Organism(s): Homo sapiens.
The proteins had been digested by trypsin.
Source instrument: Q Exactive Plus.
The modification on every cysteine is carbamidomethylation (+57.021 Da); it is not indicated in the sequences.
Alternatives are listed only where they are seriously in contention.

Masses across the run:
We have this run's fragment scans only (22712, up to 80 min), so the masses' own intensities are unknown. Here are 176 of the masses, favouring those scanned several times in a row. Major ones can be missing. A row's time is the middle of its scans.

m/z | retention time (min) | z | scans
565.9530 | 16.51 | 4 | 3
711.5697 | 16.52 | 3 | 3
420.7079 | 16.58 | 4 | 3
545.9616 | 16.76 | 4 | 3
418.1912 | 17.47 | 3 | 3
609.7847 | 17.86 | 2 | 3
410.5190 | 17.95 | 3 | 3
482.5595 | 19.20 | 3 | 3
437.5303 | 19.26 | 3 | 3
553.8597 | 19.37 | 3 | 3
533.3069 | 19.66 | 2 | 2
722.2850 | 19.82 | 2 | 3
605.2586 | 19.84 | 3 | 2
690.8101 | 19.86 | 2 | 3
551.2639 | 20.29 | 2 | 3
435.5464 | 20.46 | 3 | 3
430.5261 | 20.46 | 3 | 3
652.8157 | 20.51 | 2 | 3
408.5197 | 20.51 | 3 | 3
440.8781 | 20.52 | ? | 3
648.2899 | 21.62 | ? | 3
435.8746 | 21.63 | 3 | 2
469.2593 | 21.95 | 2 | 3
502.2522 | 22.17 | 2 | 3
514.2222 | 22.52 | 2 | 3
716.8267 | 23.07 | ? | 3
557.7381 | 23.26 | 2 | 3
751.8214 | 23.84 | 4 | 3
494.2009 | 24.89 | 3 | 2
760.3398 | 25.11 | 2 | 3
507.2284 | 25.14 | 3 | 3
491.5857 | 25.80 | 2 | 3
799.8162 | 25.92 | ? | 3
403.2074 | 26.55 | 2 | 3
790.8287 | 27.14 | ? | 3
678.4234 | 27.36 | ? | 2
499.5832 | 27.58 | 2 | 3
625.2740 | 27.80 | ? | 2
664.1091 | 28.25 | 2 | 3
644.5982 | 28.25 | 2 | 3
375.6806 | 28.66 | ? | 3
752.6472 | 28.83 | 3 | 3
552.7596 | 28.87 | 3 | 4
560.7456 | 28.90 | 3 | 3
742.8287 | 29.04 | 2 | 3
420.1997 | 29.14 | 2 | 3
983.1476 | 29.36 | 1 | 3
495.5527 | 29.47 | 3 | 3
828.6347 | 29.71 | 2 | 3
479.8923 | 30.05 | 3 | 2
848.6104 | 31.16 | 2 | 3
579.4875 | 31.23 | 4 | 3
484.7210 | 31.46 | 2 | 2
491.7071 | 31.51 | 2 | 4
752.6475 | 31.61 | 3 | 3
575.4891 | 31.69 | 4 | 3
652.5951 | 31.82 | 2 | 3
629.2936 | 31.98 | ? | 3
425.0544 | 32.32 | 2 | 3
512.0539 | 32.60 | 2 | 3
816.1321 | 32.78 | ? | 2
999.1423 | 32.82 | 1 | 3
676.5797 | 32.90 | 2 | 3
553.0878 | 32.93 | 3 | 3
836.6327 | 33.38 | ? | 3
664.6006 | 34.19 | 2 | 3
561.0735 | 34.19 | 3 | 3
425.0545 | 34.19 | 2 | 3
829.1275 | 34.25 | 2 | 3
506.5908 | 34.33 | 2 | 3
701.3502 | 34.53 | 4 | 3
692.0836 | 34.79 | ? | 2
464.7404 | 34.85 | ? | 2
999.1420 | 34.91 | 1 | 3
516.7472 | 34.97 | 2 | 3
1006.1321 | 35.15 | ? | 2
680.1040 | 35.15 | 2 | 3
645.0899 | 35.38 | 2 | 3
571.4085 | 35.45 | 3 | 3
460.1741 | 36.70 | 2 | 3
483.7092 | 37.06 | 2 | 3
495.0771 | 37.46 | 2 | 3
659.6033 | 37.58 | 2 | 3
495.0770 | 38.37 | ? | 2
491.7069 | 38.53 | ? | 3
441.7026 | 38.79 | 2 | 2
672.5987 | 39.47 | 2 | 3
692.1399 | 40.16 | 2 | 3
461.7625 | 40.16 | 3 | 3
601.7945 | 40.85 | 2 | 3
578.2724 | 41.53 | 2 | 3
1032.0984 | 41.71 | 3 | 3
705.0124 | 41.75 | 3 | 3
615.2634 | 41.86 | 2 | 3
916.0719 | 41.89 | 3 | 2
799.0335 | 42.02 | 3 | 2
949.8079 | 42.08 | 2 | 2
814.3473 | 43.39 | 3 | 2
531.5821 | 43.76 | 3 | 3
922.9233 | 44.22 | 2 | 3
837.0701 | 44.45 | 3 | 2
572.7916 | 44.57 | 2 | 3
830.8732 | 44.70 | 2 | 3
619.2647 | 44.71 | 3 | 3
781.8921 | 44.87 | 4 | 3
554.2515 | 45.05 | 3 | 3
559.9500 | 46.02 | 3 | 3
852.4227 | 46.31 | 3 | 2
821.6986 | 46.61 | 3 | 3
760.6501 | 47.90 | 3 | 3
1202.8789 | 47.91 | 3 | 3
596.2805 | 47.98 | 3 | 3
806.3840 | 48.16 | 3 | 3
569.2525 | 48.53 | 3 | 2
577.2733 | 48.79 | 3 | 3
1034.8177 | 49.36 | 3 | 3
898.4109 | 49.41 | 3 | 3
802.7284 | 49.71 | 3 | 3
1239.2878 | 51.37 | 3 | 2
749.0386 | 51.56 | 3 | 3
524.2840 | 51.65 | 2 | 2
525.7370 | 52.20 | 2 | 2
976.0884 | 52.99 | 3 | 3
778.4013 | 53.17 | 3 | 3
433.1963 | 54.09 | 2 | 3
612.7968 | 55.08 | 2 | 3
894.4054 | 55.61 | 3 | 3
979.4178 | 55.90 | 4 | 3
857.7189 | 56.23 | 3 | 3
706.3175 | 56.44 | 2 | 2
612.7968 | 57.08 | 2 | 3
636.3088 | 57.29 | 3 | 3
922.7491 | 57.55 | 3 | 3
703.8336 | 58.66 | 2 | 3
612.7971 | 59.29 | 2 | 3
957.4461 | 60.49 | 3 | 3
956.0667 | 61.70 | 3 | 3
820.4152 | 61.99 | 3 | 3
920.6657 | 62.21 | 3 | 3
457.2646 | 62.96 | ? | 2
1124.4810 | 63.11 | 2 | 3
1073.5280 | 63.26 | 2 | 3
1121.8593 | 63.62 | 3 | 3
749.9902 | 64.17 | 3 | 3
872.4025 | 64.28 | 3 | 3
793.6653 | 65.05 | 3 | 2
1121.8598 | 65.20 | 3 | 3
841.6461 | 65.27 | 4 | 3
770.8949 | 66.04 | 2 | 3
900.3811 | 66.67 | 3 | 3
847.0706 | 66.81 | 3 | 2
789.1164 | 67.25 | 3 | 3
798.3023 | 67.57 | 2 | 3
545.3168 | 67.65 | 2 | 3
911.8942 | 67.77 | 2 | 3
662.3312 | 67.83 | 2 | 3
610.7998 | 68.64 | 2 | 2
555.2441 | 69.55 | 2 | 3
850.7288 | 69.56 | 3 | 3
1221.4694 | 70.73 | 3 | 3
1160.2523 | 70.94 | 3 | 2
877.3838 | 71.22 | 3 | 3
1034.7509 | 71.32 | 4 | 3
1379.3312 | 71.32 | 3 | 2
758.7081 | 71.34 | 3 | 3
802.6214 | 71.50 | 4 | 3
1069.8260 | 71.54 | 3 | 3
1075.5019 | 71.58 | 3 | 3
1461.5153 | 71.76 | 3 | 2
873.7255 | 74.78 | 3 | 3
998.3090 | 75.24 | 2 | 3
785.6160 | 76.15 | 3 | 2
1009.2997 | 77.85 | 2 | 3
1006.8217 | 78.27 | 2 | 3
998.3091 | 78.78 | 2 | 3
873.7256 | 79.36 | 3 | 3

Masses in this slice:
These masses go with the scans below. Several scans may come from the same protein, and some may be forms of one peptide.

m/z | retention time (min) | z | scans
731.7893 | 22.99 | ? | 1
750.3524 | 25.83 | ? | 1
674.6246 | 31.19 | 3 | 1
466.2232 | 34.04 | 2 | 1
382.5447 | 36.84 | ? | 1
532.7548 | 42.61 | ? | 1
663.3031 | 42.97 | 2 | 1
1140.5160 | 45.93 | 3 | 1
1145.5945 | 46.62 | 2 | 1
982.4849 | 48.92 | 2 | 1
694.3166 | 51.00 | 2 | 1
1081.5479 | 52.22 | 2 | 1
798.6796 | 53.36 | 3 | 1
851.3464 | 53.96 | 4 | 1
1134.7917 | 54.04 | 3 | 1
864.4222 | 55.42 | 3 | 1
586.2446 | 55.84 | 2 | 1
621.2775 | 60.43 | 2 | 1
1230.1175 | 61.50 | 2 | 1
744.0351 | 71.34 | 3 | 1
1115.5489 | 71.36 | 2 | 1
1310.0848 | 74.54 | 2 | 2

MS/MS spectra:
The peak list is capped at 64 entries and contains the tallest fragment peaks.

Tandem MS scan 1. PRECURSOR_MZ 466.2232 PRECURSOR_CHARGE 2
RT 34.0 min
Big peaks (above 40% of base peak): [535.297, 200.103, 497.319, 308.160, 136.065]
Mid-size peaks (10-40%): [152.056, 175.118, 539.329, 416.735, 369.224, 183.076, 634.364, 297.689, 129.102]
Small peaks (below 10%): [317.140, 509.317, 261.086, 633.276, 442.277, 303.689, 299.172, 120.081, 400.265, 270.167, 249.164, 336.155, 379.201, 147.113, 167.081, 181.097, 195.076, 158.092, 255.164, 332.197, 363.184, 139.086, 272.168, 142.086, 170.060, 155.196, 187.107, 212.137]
Marked peaks: {"y5-98": 535.297, "b2": 200.103, "y1": 175.118, "y3": 369.224, "b2-17": 183.076, "y6-98": 634.364, "y5^2": 317.140, "y5": 633.276, "b3": 299.172, "b4-17": 379.201, "y1-17": 158.092, "y2": 272.168}
Candidate peptides:
1) AQVPS[+79.9663]PPR | confident, 99%
Protein: Apoptotic chromatin condensation inducer in the nucleus (ACIN1, Q9UKV3)

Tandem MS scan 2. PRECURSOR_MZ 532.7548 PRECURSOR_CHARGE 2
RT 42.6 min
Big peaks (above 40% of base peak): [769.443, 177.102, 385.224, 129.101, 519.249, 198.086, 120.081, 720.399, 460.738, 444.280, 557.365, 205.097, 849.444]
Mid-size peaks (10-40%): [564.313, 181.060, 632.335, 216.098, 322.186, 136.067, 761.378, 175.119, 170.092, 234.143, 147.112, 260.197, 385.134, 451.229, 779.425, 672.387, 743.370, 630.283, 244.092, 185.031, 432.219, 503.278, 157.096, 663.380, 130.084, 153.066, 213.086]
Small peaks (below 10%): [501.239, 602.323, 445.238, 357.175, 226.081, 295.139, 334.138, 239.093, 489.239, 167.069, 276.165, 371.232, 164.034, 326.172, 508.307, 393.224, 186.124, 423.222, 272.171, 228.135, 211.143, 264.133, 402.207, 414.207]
Marked peaks: {"y7": 769.443, "y7^2": 385.224, "y1-18": 129.101, "b2-98": 198.086, "y4": 444.280, "y5": 557.365, "y2": 234.143, "y1": 147.112, "y6": 672.387, "y1-17": 130.084, "b3-98": 295.139, "int. PDL": 326.172, "int. PDLP": 423.222}
Candidate peptides:
1) S[+79.9663]QPDLPISK | confident, 99%
Protein: Lymphocyte-specific protein 1 (LSP1, P33241)

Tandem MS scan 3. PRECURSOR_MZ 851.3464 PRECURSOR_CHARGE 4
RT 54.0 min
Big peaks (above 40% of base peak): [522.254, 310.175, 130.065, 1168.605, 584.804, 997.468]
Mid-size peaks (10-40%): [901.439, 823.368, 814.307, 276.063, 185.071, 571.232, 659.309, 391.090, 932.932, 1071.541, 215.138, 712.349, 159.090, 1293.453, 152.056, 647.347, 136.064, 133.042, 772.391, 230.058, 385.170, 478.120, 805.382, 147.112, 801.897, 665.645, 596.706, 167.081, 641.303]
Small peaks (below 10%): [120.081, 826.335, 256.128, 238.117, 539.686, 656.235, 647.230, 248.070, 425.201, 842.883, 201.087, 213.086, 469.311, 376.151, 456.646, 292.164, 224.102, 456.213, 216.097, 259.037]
Marked peaks: {"y4": 522.254, "y2": 310.175, "y10": 1168.605, "y10^2": 584.804, "y18-98^2": 997.468, "y7": 901.439, "b7-98": 814.307, "b2": 276.063, "int. PSAEAD": 571.232, "y5": 659.309, "b3": 391.090, "y9": 1071.541, "y12-98^2": 712.349, "W immonium": 159.090, "b11-18": 1293.453, "int. PGLELH": 647.347, "a1": 133.042, "y6": 772.391, "int. PSAE": 385.170, "b4": 478.120, "y14-98^2": 805.382, "y1": 147.112, "b10-18^2": 596.706, "y5-18": 641.303, "int. PSA": 256.128, "int. PSA-18": 238.117, "b9-18^2": 539.686, "b11^2": 656.235, "b11-18^2": 647.230, "a2": 248.070, "y3": 425.201, "int. AE": 201.087, "int. PD": 213.086, "int. PDY": 376.151, "b7^2": 456.646, "y2-18": 292.164, "int. NT": 216.097}
Candidate peptides:
1) CDDSPRT[+79.9663]PSNTPSAEADWS[+79.9663]PGLELHPDYK | tentative, 60%
2) CDDS[+79.9663]PRTPSNTPSAEADWS[+79.9663]PGLELHPDYK | doubtful, 25%
3) CDDSPRTPS[+79.9663]NTPSAEADWS[+79.9663]PGLELHPDYK | doubtful, 5%
The site of the modification is ambiguous.
Protein: Deoxynucleoside triphosphate triphosphohydrolase SAMHD1 (SAMHD1, Q9Y3Z3)

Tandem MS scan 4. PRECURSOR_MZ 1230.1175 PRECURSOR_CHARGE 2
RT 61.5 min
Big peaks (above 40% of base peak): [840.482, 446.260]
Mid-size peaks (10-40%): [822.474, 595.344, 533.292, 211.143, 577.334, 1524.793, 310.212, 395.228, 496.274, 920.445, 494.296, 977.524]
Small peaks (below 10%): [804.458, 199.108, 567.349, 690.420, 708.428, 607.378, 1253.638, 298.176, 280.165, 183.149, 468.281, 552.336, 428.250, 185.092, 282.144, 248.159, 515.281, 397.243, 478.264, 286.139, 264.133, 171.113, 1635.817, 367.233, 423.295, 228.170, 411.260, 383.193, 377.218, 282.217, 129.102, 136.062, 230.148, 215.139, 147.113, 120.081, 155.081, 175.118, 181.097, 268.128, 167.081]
Marked peaks: {"y8": 840.482, "y4": 446.260, "y8-18": 822.474, "b6": 595.344, "y5": 533.292, "int. PL": 211.143, "b6-18": 577.334, "y15-98": 1524.793, "int. PLV": 310.212, "int. PSPL": 395.228, "b5": 496.274, "int. PSPLV": 494.296, "b10-18": 977.524, "b2": 199.108, "a6": 567.349, "b7-18": 690.420, "b7": 708.428, "int. PSPLVL": 607.378, "y12-98": 1253.638, "int. SPL": 298.176, "int. SPL-18": 280.165, "int. PL-28": 183.149, "a5": 468.281, "int. PLVLE": 552.336, "y4-18": 428.250, "int. PS": 185.092, "int. PSP": 282.144, "y2": 248.159, "y5-18": 515.281, "int. SPLV": 397.243, "b5-18": 478.264, "b3": 286.139, "int. PSP-18": 264.133, "a2": 171.113, "int. PLVL": 423.295, "b4": 383.193, "y1-18": 129.102, "y2-18": 230.148, "int. TI": 215.139, "y1": 147.113, "b2-18": 181.097, "b3-18": 268.128, "int. PS-18": 167.081}
Candidate peptides:
1) TPSPLVLEGTIEQSS[+79.9663]PPLSPTTK | tentative, 60%
2) TPSPLVLEGTIEQSSPPLS[+79.9663]PTTK | doubtful, 30%
3) TPSPLVLEGTIEQS[+79.9663]SPPLSPTTK | doubtful, 10%
The site of the modification is ambiguous.
Protein: Lymphocyte-specific protein 1 (LSP1, P33241)

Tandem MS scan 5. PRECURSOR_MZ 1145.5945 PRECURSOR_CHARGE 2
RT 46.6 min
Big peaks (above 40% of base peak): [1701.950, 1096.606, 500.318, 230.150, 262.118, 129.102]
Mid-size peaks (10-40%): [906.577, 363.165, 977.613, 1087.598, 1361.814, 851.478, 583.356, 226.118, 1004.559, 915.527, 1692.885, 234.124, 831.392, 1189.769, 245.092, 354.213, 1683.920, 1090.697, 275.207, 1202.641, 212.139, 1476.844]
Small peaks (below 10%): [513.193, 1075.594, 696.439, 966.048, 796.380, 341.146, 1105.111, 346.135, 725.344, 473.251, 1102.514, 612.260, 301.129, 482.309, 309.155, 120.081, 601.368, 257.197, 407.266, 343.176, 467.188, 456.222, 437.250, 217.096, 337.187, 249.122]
Marked peaks: {"y16-98": 1701.950, "precursor-98^2": 1096.606, "y4": 500.318, "int. TK": 230.150, "b2": 262.118, "y1-18": 129.102, "y8-98": 906.577, "b3": 363.165, "y9-98": 977.613, "y13-98": 1361.814, "y16-98^2": 851.478, "y5-98": 583.356, "int. PQ": 226.118, "y8": 1004.559, "y17-98^2": 915.527, "b16-98": 1692.885, "a2": 234.124, "b7": 831.392, "y11-98": 1189.769, "b2-17": 245.092, "int. KPQ": 354.213, "y10-98": 1090.697, "y2": 275.207, "int. TK-18": 212.139, "y14-98": 1476.844, "int. PQDGD": 513.193, "y9": 1075.594, "y6-98": 696.439, "y18-98^2": 966.048, "int. PQD": 341.146, "b4-18": 473.251, "b10": 1102.514, "int. PQDGDV": 612.260, "y4-18": 482.309, "F immonium": 120.081, "y2-18": 257.197, "int. FT": 249.122}
Candidate peptides:
1) NFTKPQDGDVIAPLIT[+79.9663]PQKK | confident, 99%
Protein: Deoxynucleoside triphosphate triphosphohydrolase SAMHD1 (SAMHD1, Q9Y3Z3)

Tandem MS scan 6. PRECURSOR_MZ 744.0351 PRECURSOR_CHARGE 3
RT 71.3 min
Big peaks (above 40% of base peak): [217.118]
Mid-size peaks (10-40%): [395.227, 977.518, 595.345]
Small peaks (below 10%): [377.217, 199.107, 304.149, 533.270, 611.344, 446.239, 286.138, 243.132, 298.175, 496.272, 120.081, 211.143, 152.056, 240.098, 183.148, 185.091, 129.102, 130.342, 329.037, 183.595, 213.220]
Marked peaks: {"y2": 217.118, "int. PSPL": 395.227, "b10-18": 977.518, "b6": 595.345, "b2": 199.107, "y3": 304.149, "y6": 611.344, "b3": 286.138, "int. LE": 243.132, "int. SPL": 298.175, "b5": 496.272, "int. PL": 211.143, "int. PL-28": 183.148, "int. PS": 185.091}
Candidate peptides:
1) TPSPLVLEGTIEQSS[+79.9663]PPLSPT | leaning, 65%
2) TPSPLVLEGTIEQS[+79.9663]SPPLSPT | doubtful, 15%
3) TPSPLVLEGT[+79.9663]IEQSSPPLSPT | doubtful, 10%
The site of the modification is ambiguous.
Protein: Lymphocyte-specific protein 1 (LSP1, P33241)

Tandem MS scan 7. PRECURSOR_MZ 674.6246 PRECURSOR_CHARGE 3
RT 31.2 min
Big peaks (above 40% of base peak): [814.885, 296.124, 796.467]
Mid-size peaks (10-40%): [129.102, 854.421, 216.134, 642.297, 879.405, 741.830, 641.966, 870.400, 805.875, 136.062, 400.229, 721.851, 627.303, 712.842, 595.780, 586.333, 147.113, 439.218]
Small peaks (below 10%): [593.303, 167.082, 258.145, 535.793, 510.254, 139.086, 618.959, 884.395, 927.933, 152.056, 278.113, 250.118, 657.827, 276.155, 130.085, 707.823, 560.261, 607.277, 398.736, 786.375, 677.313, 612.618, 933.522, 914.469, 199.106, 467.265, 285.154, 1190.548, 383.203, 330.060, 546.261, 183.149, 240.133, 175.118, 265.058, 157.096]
Marked peaks: {"y14^2": 814.885, "b3-98": 296.124, "y1-18": 129.102, "precursor-98^3 isotope": 642.297, "y15^2": 879.405, "precursor-98^3": 641.966, "y15-18^2": 870.400, "y14-18^2": 805.875, "y12^2": 721.851, "y12-18^2": 712.842, "y1": 147.113, "y3": 439.218, "y10^2": 593.303, "b2-98": 167.082, "y2-18": 258.145, "y9^2": 535.793, "y4": 510.254, "y16^3": 618.959, "y16^2": 927.933, "y11^2": 657.827, "y2": 276.155, "y1-17": 130.085, "b13-98^2": 707.823, "y13^2": 786.375, "y8": 914.469, "b2": 265.058}
Candidate peptides:
1) S[+79.9663]PEGEQEDRPGLHAYEK | confident, 99%
Protein: Lymphocyte-specific protein 1 (LSP1, P33241)

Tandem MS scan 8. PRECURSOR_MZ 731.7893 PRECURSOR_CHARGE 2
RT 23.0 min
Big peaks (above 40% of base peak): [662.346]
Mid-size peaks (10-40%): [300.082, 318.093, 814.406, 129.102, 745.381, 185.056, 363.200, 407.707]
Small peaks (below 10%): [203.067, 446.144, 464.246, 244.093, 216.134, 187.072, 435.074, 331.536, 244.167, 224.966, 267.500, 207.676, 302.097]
Marked peaks: {"y6": 662.346, "b3-18": 300.082, "b3": 318.093, "y7-98": 745.381, "b2-18": 185.056, "y3": 363.200, "b2": 203.067, "y4": 464.246, "int. DAG": 244.093, "int. DA": 187.072}
Candidate peptides:
1) DSDAGSST[+79.9663]PTTSTR | fairly confident, 85%
2) DSDAGS[+79.9663]STPTTSTR | doubtful, 10%
The site of the modification is ambiguous.
Protein: SWI/SNF-related matrix-associated actin-dependent regulator of chromatin subfamily A member 4 (SMARCA4, P51532)

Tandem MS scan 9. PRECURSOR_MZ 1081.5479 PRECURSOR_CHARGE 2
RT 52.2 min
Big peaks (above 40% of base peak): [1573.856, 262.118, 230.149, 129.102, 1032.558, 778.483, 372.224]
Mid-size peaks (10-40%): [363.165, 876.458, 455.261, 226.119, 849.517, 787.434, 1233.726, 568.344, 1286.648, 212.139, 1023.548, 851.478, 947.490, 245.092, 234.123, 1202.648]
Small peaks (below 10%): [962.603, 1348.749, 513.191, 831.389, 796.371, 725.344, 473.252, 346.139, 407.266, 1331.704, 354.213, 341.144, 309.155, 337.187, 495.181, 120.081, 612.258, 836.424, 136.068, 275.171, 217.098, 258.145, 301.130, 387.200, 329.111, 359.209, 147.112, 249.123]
Compared with scan 5, the neutral mass is about 128.09 Da lighter. Recurring here: scan 5's b2, b3 and b7. Shifted by that mass: that scan's y2 to 147.112 (y1 here), y4 to 372.224 (y3 here), y8 to 876.458 (y7 here), y9 to 947.490 (y8 here).
Marked peaks: {"y15-98": 1573.856, "b2": 262.118, "int. TK": 230.149, "y1-18": 129.102, "precursor-98^2": 1032.558, "y7-98": 778.483, "y3": 372.224, "b3": 363.165, "y7": 876.458, "y4-98": 455.261, "int. PQ": 226.119, "y8-98": 849.517, "y15-98^2": 787.434, "y12-98": 1233.726, "y5-98": 568.344, "int. TK-18": 212.139, "y16-98^2": 851.478, "y8": 947.490, "b2-17": 245.092, "a2": 234.123, "y9-98": 962.603, "y13-98": 1348.749, "int. PQDGD": 513.191, "b7": 831.389, "b4-18": 473.252, "b3-17": 346.139, "y12": 1331.704, "y3-18": 354.213, "int. PQD": 341.144, "F immonium": 120.081, "int. PQDGDV": 612.258, "y15^2": 836.424, "y2": 275.171, "y2-17": 258.145, "y1": 147.112, "int. FT": 249.123}
Candidate peptides:
1) NFTKPQDGDVIAPLIT[+79.9663]PQK | confident, 99%
Protein: Deoxynucleoside triphosphate triphosphohydrolase SAMHD1 (SAMHD1, Q9Y3Z3)

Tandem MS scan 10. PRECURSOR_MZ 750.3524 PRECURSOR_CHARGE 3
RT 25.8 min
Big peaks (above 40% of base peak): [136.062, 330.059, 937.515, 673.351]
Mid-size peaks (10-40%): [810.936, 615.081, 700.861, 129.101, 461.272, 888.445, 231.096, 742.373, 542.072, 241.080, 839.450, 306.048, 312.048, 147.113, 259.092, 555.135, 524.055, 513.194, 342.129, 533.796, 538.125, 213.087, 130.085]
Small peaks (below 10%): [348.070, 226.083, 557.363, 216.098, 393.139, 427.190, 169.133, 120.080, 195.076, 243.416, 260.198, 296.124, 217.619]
Marked peaks: {"y6": 673.351, "y15-98^2": 810.936, "y1-18": 129.101, "y4": 461.272, "y16^2": 888.445, "a2": 231.096, "y7-98": 742.373, "b2-18": 241.080, "y16-98^2": 839.450, "y1": 147.113, "b2": 259.092, "b5-18": 513.194, "b3-18": 342.129, "y10-98^2": 533.796, "y1-17": 130.085, "int. PSNQ": 427.190, "y2": 260.198}
Candidate peptides:
1) EETNGPSNQKPVKS[+79.9663]PDNSIK | fairly confident, 90%
Protein: REST corepressor 1 (RCOR1, Q9UKL0)

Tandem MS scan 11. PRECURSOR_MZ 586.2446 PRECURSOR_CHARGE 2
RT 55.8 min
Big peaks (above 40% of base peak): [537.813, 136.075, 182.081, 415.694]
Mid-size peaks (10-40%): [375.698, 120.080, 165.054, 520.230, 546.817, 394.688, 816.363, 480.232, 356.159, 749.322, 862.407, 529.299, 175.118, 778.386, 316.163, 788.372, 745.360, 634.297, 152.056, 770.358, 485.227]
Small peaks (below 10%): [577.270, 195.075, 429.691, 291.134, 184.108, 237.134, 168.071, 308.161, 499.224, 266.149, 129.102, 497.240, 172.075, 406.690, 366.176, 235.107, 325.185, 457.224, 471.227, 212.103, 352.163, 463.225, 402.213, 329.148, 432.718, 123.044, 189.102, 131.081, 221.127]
Marked peaks: {"Y immonium": 136.075, "y1": 182.081, "F immonium": 120.080, "y8-98^2": 480.232, "y6-98": 749.322, "y7-98": 862.407, "b7-98": 745.360, "y5-98": 634.297, "b5": 577.270, "b2-17": 195.075, "a2": 184.108, "b3-17": 308.161, "y4-98": 497.240, "int. IDH": 366.176, "b3": 325.185, "b2": 212.103, "int. PIDH": 463.225, "y2": 329.148}
Candidate peptides:
1) NPIDHVS[+79.9663]FY | confident, 99%
Protein: Deoxynucleoside triphosphate triphosphohydrolase SAMHD1 (SAMHD1, Q9Y3Z3)

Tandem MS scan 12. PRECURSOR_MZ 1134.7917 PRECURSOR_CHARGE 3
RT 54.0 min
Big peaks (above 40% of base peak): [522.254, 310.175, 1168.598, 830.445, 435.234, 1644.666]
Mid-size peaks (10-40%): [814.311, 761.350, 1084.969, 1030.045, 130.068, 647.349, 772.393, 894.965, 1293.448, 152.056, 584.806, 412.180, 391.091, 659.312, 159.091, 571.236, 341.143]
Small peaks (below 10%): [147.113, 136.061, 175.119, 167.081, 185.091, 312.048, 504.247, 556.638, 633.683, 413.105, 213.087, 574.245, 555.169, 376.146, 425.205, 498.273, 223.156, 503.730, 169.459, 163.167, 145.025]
Marked peaks: {"y4": 522.254, "y2": 310.175, "y10": 1168.598, "b7-98": 814.311, "y12^2": 761.350, "int. PGLELH": 647.349, "y6": 772.393, "b11-18": 1293.448, "y10^2": 584.806, "b3": 391.091, "y5": 659.312, "W immonium": 159.091, "int. PSAEAD": 571.236, "y1": 147.113, "int. PS-18": 167.081, "int. PS": 185.091, "y4-18": 504.247, "int. PD": 213.087, "int. PDY": 376.146, "y3": 425.205}
Candidate peptides:
1) CDDS[+79.9663]PRTPSNTPSAEADWS[+79.9663]PGLELHPDYK | doubtful, 20%
2) CDDS[+79.9663]PRTPSNT[+79.9663]PSAEADWSPGLELHPDYK | doubtful, 20%
3) CDDSPRT[+79.9663]PSNTPSAEADWS[+79.9663]PGLELHPDYK | doubtful, 15%
4) CDDSPRT[+79.9663]PSNT[+79.9663]PSAEADWSPGLELHPDYK | doubtful, 10%
The site of the modification is ambiguous.
Protein: Deoxynucleoside triphosphate triphosphohydrolase SAMHD1 (SAMHD1, Q9Y3Z3), if the peptide is right

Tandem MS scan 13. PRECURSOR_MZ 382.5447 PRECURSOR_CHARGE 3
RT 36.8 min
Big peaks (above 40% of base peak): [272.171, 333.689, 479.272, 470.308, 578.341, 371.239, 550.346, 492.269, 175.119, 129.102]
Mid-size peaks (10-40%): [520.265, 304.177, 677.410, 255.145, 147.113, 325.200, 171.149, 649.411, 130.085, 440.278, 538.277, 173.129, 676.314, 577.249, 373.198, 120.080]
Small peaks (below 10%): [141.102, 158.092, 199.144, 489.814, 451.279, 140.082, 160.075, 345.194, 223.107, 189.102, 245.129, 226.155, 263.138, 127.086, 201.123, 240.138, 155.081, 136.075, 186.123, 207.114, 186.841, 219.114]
Marked peaks: {"y2": 272.171, "b5-98": 479.272, "y4": 470.308, "b6-98": 578.341, "y3": 371.239, "y1": 175.119, "b7-98": 677.410, "y2-17": 255.145, "b3-98": 325.200, "int. VV-28": 171.149, "y8^2": 440.278, "b6": 676.314, "b5": 577.249, "y1-17": 158.092, "int. VV": 199.144, "y9^2": 489.814, "int. PG-28": 127.086, "b5-98^2": 240.138, "int. PG": 155.081, "y3^2": 186.123}
Candidate peptides:
1) S[+79.9663]VRPGVVVPR | confident, 99%
Protein: Ankyrin repeat domain-containing protein 33B (ANKRD33B, A6NCL7)

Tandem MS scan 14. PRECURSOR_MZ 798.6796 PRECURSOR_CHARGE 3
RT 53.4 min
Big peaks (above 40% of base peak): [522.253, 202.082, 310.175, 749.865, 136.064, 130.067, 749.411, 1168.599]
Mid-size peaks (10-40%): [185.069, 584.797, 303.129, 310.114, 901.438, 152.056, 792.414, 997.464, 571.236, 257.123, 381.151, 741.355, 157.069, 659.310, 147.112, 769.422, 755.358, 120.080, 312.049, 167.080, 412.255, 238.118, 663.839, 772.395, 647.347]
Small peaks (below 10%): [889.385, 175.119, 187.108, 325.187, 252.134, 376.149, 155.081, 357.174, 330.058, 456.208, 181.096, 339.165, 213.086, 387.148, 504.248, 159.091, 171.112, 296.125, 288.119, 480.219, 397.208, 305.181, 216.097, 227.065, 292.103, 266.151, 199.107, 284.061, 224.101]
Marked peaks: {"y4": 522.253, "b2": 202.082, "y2": 310.175, "y10": 1168.599, "y10^2": 584.797, "b3": 303.129, "y7": 901.438, "y18-98^2": 997.464, "int. PSAEAD": 571.236, "y5": 659.310, "y1": 147.112, "y6": 772.395, "int. PGLELH": 647.347, "int. PDY": 376.149, "int. PG": 155.081, "int. TPSA": 357.174, "int. PSAEA": 456.208, "int. TP-18": 181.096, "int. PD": 213.086, "int. AEAD": 387.148, "y4-18": 504.248, "W immonium": 159.091, "int. GL": 171.112, "int. SAE": 288.119, "int. PGLE": 397.208, "int. NT": 216.097, "int. TP": 199.107}
Candidate peptides:
1) SNTPSAEADWS[+79.9663]PGLELHPDYK | leaning, 65%
2) SNTPS[+79.9663]AEADWSPGLELHPDYK | doubtful, 25%
The site of the modification is ambiguous.
Protein: Deoxynucleoside triphosphate triphosphohydrolase SAMHD1 (SAMHD1, Q9Y3Z3)

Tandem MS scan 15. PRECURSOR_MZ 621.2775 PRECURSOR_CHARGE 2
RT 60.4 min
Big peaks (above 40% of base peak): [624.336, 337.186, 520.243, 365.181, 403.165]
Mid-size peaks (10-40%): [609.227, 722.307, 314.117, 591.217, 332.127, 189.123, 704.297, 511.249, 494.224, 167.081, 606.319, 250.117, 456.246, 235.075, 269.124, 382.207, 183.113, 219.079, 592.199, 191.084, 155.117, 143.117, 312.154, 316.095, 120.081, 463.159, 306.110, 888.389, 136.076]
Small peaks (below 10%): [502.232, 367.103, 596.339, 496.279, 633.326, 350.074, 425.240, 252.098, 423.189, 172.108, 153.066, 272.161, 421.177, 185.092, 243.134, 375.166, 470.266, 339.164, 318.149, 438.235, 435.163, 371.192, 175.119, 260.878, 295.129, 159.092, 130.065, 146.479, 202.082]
Marked peaks: {"b6-98": 624.336, "y5": 520.243, "int. PSM[+15.9949]A": 403.165, "b5": 609.227, "b6": 722.307, "int. PSM[+15.9949]-18": 314.117, "b5-18": 591.217, "int. PSM[+15.9949]": 332.127, "y2": 189.123, "b6-18": 704.297, "b5-98": 511.249, "int. PS-18": 167.081, "y5-64": 456.246, "int. SM[+15.9949]": 235.075, "b3-98": 269.124, "b4-98": 382.207, "int. M[+15.9949]A": 219.079, "b5-17": 592.199, "int. M[+15.9949]A-28": 191.084, "b4-17": 463.159, "int. SM[+15.9949]A": 306.110, "b8-18": 888.389, "y5-18": 502.232, "b3": 367.103, "y6": 633.326, "b3-17": 350.074, "y4": 423.189, "a2": 172.108, "y3-64": 272.161, "int. PS": 185.092, "int. IE": 243.134, "y3-18": 318.149}
Candidate peptides:
1) QAS[+79.9663]IELPSM[+15.9949]AV | confident, 99%
Protein: Lymphocyte-specific protein 1 (LSP1, P33241)

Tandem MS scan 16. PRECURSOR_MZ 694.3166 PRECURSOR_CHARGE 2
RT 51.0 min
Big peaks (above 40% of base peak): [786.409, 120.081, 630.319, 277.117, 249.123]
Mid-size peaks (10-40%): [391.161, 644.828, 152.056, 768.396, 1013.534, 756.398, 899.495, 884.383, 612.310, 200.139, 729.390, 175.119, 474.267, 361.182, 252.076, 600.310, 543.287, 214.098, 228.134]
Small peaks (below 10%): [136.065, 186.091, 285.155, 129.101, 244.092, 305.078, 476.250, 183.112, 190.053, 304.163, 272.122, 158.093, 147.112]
Marked peaks: {"y8-98": 786.409, "F immonium": 120.081, "y6-98": 630.319, "b2": 277.117, "a2": 249.123, "b3": 391.161, "y10-98": 1013.534, "y9-98": 899.495, "y8": 884.383, "int. NL-28": 200.139, "y7-98": 729.390, "y1": 175.119, "y4": 474.267, "y3": 361.182, "y5-98": 543.287, "int. NL": 228.134, "int. NLG": 285.155, "int. EN": 244.092, "y2": 304.163, "y1-17": 158.093}
Candidate peptides:
1) FENLGVSS[+79.9663]LGER | fairly confident, 90%
2) FENLGVS[+79.9663]SLGER | doubtful, 5%
The site of the modification is ambiguous.
Protein: Deoxynucleoside triphosphate triphosphohydrolase SAMHD1 (SAMHD1, Q9Y3Z3)

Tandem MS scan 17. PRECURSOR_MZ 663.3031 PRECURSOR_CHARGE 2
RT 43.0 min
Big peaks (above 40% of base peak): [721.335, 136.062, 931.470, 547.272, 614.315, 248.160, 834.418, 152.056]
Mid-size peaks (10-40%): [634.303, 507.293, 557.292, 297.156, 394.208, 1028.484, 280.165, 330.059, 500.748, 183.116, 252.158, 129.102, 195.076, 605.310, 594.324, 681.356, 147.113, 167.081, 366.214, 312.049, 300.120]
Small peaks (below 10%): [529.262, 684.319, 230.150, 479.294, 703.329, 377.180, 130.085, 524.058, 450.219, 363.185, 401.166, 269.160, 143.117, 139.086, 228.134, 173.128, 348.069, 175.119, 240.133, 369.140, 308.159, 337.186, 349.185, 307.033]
Marked peaks: {"y7": 721.335, "y9": 931.470, "y5": 547.272, "precursor-98^2": 614.315, "y2": 248.160, "y8": 834.418, "y6": 634.303, "b6-98": 507.293, "y11-98^2": 557.292, "b4-98": 297.156, "b5-98": 394.208, "y10-98^2": 500.748, "y1-18": 129.102, "b7-98": 594.324, "b8-98": 681.356, "y1": 147.113, "int. PSD": 300.120, "y5-18": 529.262, "y2-18": 230.150, "y7-18": 703.329, "y1-17": 130.085, "y4": 450.219, "y3": 363.185, "int. PSDT": 401.166, "b3": 228.134}
Candidate peptides:
1) GGLS[+79.9663]PLSSPSDTK | confident, 99%
Protein: Apoptotic chromatin condensation inducer in the nucleus (ACIN1, Q9UKV3)

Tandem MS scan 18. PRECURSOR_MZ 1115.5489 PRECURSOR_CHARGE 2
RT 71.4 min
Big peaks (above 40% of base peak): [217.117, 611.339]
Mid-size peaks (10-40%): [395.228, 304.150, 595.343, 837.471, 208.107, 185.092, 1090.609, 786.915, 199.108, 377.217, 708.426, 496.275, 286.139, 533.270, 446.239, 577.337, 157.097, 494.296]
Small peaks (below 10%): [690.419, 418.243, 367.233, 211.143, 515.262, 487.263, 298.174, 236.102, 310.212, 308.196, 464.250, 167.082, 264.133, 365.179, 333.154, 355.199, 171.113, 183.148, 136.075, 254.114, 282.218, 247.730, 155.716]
Marked peaks: {"y2": 217.117, "y6": 611.339, "int. PSPL": 395.228, "y3": 304.150, "b6": 595.343, "b8": 837.471, "int. PS": 185.092, "b11-18": 1090.609, "b2": 199.108, "b7": 708.426, "b5": 496.275, "b3": 286.139, "b6-18": 577.337, "int. PS-28": 157.097, "int. PSPLV": 494.296, "b7-18": 690.419, "int. PL": 211.143, "int. SPL": 298.174, "int. PLV": 310.212, "int. PPL": 308.196, "int. PS-18": 167.082, "b4-18": 365.179, "a2": 171.113, "int. PL-28": 183.148}
Candidate peptides:
1) TPSPLVLEGTIEQSS[+79.9663]PPLSPT | leaning, 65%
2) TPSPLVLEGTIEQS[+79.9663]SPPLSPT | doubtful, 15%
3) TPSPLVLEGT[+79.9663]IEQSSPPLSPT | doubtful, 10%
The site of the modification is ambiguous.
Protein: Lymphocyte-specific protein 1 (LSP1, P33241)

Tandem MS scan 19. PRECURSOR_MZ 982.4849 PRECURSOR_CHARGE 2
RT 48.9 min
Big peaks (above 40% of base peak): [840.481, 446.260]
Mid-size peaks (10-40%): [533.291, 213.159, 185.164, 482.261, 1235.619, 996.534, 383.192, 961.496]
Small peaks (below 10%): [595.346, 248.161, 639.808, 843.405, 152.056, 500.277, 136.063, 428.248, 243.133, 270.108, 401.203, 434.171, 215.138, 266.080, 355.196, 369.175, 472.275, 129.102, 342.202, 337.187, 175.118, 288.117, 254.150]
Marked peaks: {"y8": 840.481, "y4": 446.260, "y5": 533.291, "b2": 213.159, "a2": 185.164, "b5-18": 482.261, "y10-98": 996.534, "b6-18": 595.346, "y2": 248.161, "y4-18": 428.248, "int. LE": 243.133, "int. EGT-18": 270.108, "int. LEGT": 401.203, "int. TI": 215.138, "y1-18": 129.102, "b3": 342.202, "int. EGT": 288.117}
Candidate peptides:
1) VLEGTIEQSS[+79.9663]PPLSPTTK | leaning, 75%
2) VLEGTIEQS[+79.9663]SPPLSPTTK | doubtful, 15%
The site of the modification is ambiguous.
Protein: Lymphocyte-specific protein 1 (LSP1, P33241)

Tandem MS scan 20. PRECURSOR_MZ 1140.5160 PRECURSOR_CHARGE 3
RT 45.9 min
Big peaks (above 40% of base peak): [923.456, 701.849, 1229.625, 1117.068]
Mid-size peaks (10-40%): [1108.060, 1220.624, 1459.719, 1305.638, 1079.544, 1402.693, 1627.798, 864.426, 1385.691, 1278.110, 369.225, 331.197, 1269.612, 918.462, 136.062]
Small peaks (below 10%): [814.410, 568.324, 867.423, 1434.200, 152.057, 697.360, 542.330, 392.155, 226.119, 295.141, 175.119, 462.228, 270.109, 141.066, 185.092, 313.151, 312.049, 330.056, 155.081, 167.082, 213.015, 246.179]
Marked peaks: {"y8": 923.456, "y13^2": 701.849, "y24-98^2": 1229.625, "y22-98^2": 1117.068, "y14": 1459.719, "y12": 1305.638, "y10": 1079.544, "y13": 1402.693, "y16": 1627.798, "y3": 369.225, "y24-18^2": 1269.612, "y16^2": 814.410, "y5": 568.324, "y6": 697.360, "int. PQ": 226.119, "int. QPS-18": 295.141, "y1": 175.119, "y8^2": 462.228, "b3-18": 270.109, "b2-18": 141.066, "int. PS": 185.092, "int. QPS": 313.151, "int. PG": 155.081, "int. PS-18": 167.082}
Candidate peptides:
1) GTEPS[+79.9663]PGGTPQPSRPVS[+79.9663]PAGPPEGVPEEAQPPR | tentative, 60%
2) GTEPS[+79.9663]PGGTPQPS[+79.9663]RPVSPAGPPEGVPEEAQPPR | doubtful, 15%
3) GT[+79.9663]EPSPGGTPQPSRPVS[+79.9663]PAGPPEGVPEEAQPPR | doubtful, 10%
The site of the modification is ambiguous.
Protein: B-cell CLL/lymphoma 7 protein family member C (BCL7C, Q8WUZ0)

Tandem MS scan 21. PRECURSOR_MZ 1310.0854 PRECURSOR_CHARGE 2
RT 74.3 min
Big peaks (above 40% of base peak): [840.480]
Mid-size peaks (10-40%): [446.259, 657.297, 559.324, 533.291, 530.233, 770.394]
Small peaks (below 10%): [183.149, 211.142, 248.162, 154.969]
Marked peaks: {"y8": 840.480, "y4": 446.259, "b6-98": 657.297, "y5": 533.291, "b7-98": 770.394, "y2": 248.162}
Candidate peptides:
1) T[+79.9663]PS[+79.9663]PLVLEGTIEQSS[+79.9663]PPLSPTTK | leaning, 65%
2) T[+79.9663]PS[+79.9663]PLVLEGTIEQS[+79.9663]SPPLSPTTK | doubtful, 15%
3) T[+79.9663]PS[+79.9663]PLVLEGT[+79.9663]IEQSSPPLSPTTK | doubtful, 5%
The site of the modification is ambiguous.
Protein: Lymphocyte-specific protein 1 (LSP1, P33241)

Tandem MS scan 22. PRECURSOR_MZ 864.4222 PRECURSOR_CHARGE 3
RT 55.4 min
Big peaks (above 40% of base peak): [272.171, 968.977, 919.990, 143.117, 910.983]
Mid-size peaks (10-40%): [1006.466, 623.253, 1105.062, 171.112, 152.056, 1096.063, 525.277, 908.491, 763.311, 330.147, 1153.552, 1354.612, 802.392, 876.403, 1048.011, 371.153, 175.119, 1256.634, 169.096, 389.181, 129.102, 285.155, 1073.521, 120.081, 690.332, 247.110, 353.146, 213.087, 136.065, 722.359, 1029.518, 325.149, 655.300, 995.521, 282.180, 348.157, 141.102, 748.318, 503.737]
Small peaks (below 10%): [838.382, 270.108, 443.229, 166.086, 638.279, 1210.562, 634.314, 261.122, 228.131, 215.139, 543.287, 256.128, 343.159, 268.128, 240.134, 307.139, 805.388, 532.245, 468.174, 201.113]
Marked peaks: {"y2": 272.171, "y19^2": 968.977, "y19-98^2": 919.990, "a2": 143.117, "y9": 1006.466, "y5": 623.253, "y23-98^2": 1105.062, "b2": 171.112, "y5-98": 525.277, "y9-98": 908.491, "y13": 1354.612, "y21^2": 1048.011, "int. PDGT": 371.153, "y1": 175.119, "y13-98": 1256.634, "int. PA": 169.096, "int. GFSP": 389.181, "b3": 285.155, "F immonium": 120.081, "int. PD": 213.087, "b7": 655.300, "y10-98": 995.521, "int. PAL": 282.180, "int. PA-28": 141.102, "y9^2": 503.737, "y7": 838.382, "int. PDG": 270.108, "b7-17": 638.279, "int. LN": 228.131, "int. TL": 215.139, "int. GTP": 256.128, "int. SPAS": 343.159, "b3-17": 268.128, "b9-18": 805.388}
Candidate peptides:
1) GLNPDGTPALSTLGGFSPASKPSS[+79.9663]PR | leaning, 80%
2) GLNPDGTPALSTLGGFSPASKPS[+79.9663]SPR | doubtful, 5%
The site of the modification is ambiguous.
Protein: Cyclin-L1 (CCNL1, Q9UK58)

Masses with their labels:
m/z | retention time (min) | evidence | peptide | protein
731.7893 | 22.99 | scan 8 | DSDAGSST[+79.9663]PTTSTR (site uncertain) | SMARCA4
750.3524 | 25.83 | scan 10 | EETNGPSNQKPVKS[+79.9663]PDNSIK | RCOR1
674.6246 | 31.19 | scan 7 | S[+79.9663]PEGEQEDRPGLHAYEK | LSP1
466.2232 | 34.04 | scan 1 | AQVPS[+79.9663]PPR | ACIN1
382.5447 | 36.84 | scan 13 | S[+79.9663]VRPGVVVPR | ANKRD33B
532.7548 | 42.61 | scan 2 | S[+79.9663]QPDLPISK | LSP1
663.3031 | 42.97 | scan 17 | GGLS[+79.9663]PLSSPSDTK | ACIN1
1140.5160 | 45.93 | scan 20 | GTEPS[+79.9663]PGGTPQPSRPVS[+79.9663]PAGPPEGVPEEAQPPR (site uncertain) | BCL7C
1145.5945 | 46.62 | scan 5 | NFTKPQDGDVIAPLIT[+79.9663]PQKK | SAMHD1
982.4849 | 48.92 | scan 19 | VLEGTIEQSS[+79.9663]PPLSPTTK (site uncertain) | LSP1
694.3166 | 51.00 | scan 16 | FENLGVSS[+79.9663]LGER (site uncertain) | SAMHD1
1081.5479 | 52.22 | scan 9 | NFTKPQDGDVIAPLIT[+79.9663]PQK | SAMHD1
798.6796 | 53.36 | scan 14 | SNTPSAEADWS[+79.9663]PGLELHPDYK (site uncertain) | SAMHD1
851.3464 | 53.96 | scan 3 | CDDSPRT[+79.9663]PSNTPSAEADWS[+79.9663]PGLELHPDYK (site uncertain) | SAMHD1
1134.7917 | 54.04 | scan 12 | CDDS[+79.9663]PRTPSNTPSAEADWS[+79.9663]PGLELHPDYK (only a guess) | SAMHD1, if the peptide is right
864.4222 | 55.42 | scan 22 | GLNPDGTPALSTLGGFSPASKPSS[+79.9663]PR (site uncertain) | CCNL1
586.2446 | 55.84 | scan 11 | NPIDHVS[+79.9663]FY | SAMHD1
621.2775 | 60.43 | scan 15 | QAS[+79.9663]IELPSM[+15.9949]AV | LSP1
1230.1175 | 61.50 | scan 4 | TPSPLVLEGTIEQSS[+79.9663]PPLSPTTK (site uncertain) | LSP1
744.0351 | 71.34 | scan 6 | TPSPLVLEGTIEQSS[+79.9663]PPLSPT (site uncertain) | LSP1
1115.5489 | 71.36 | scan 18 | TPSPLVLEGTIEQSS[+79.9663]PPLSPT (site uncertain) | LSP1
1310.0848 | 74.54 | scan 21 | T[+79.9663]PS[+79.9663]PLVLEGTIEQSS[+79.9663]PPLSPTTK (site uncertain) | LSP1

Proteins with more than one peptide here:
- Scans 1 and 17: 2 peptides of Apoptotic chromatin condensation inducer in the nucleus (ACIN1, Q9UKV3). These scans cover residues 475-487 and 1000-1007 of its 1341 residues.
- Scans 2, 4, 6, 7, 15, 18, 19 and 21: 6 peptides of Lymphocyte-specific protein 1 (LSP1, P33241). These scans cover residues 111-127, 175-197, 218-226 and 250-260 of its 339 residues.
- Scans 3, 5, 9, 11, 14 and 16: 6 peptides of Deoxynucleoside triphosphate triphosphohydrolase SAMHD1 (SAMHD1, Q9Y3Z3). These scans cover residues 15-43, 86-97, 513-521 and 577-596 of its 626 residues. Scan 12 may belong here too.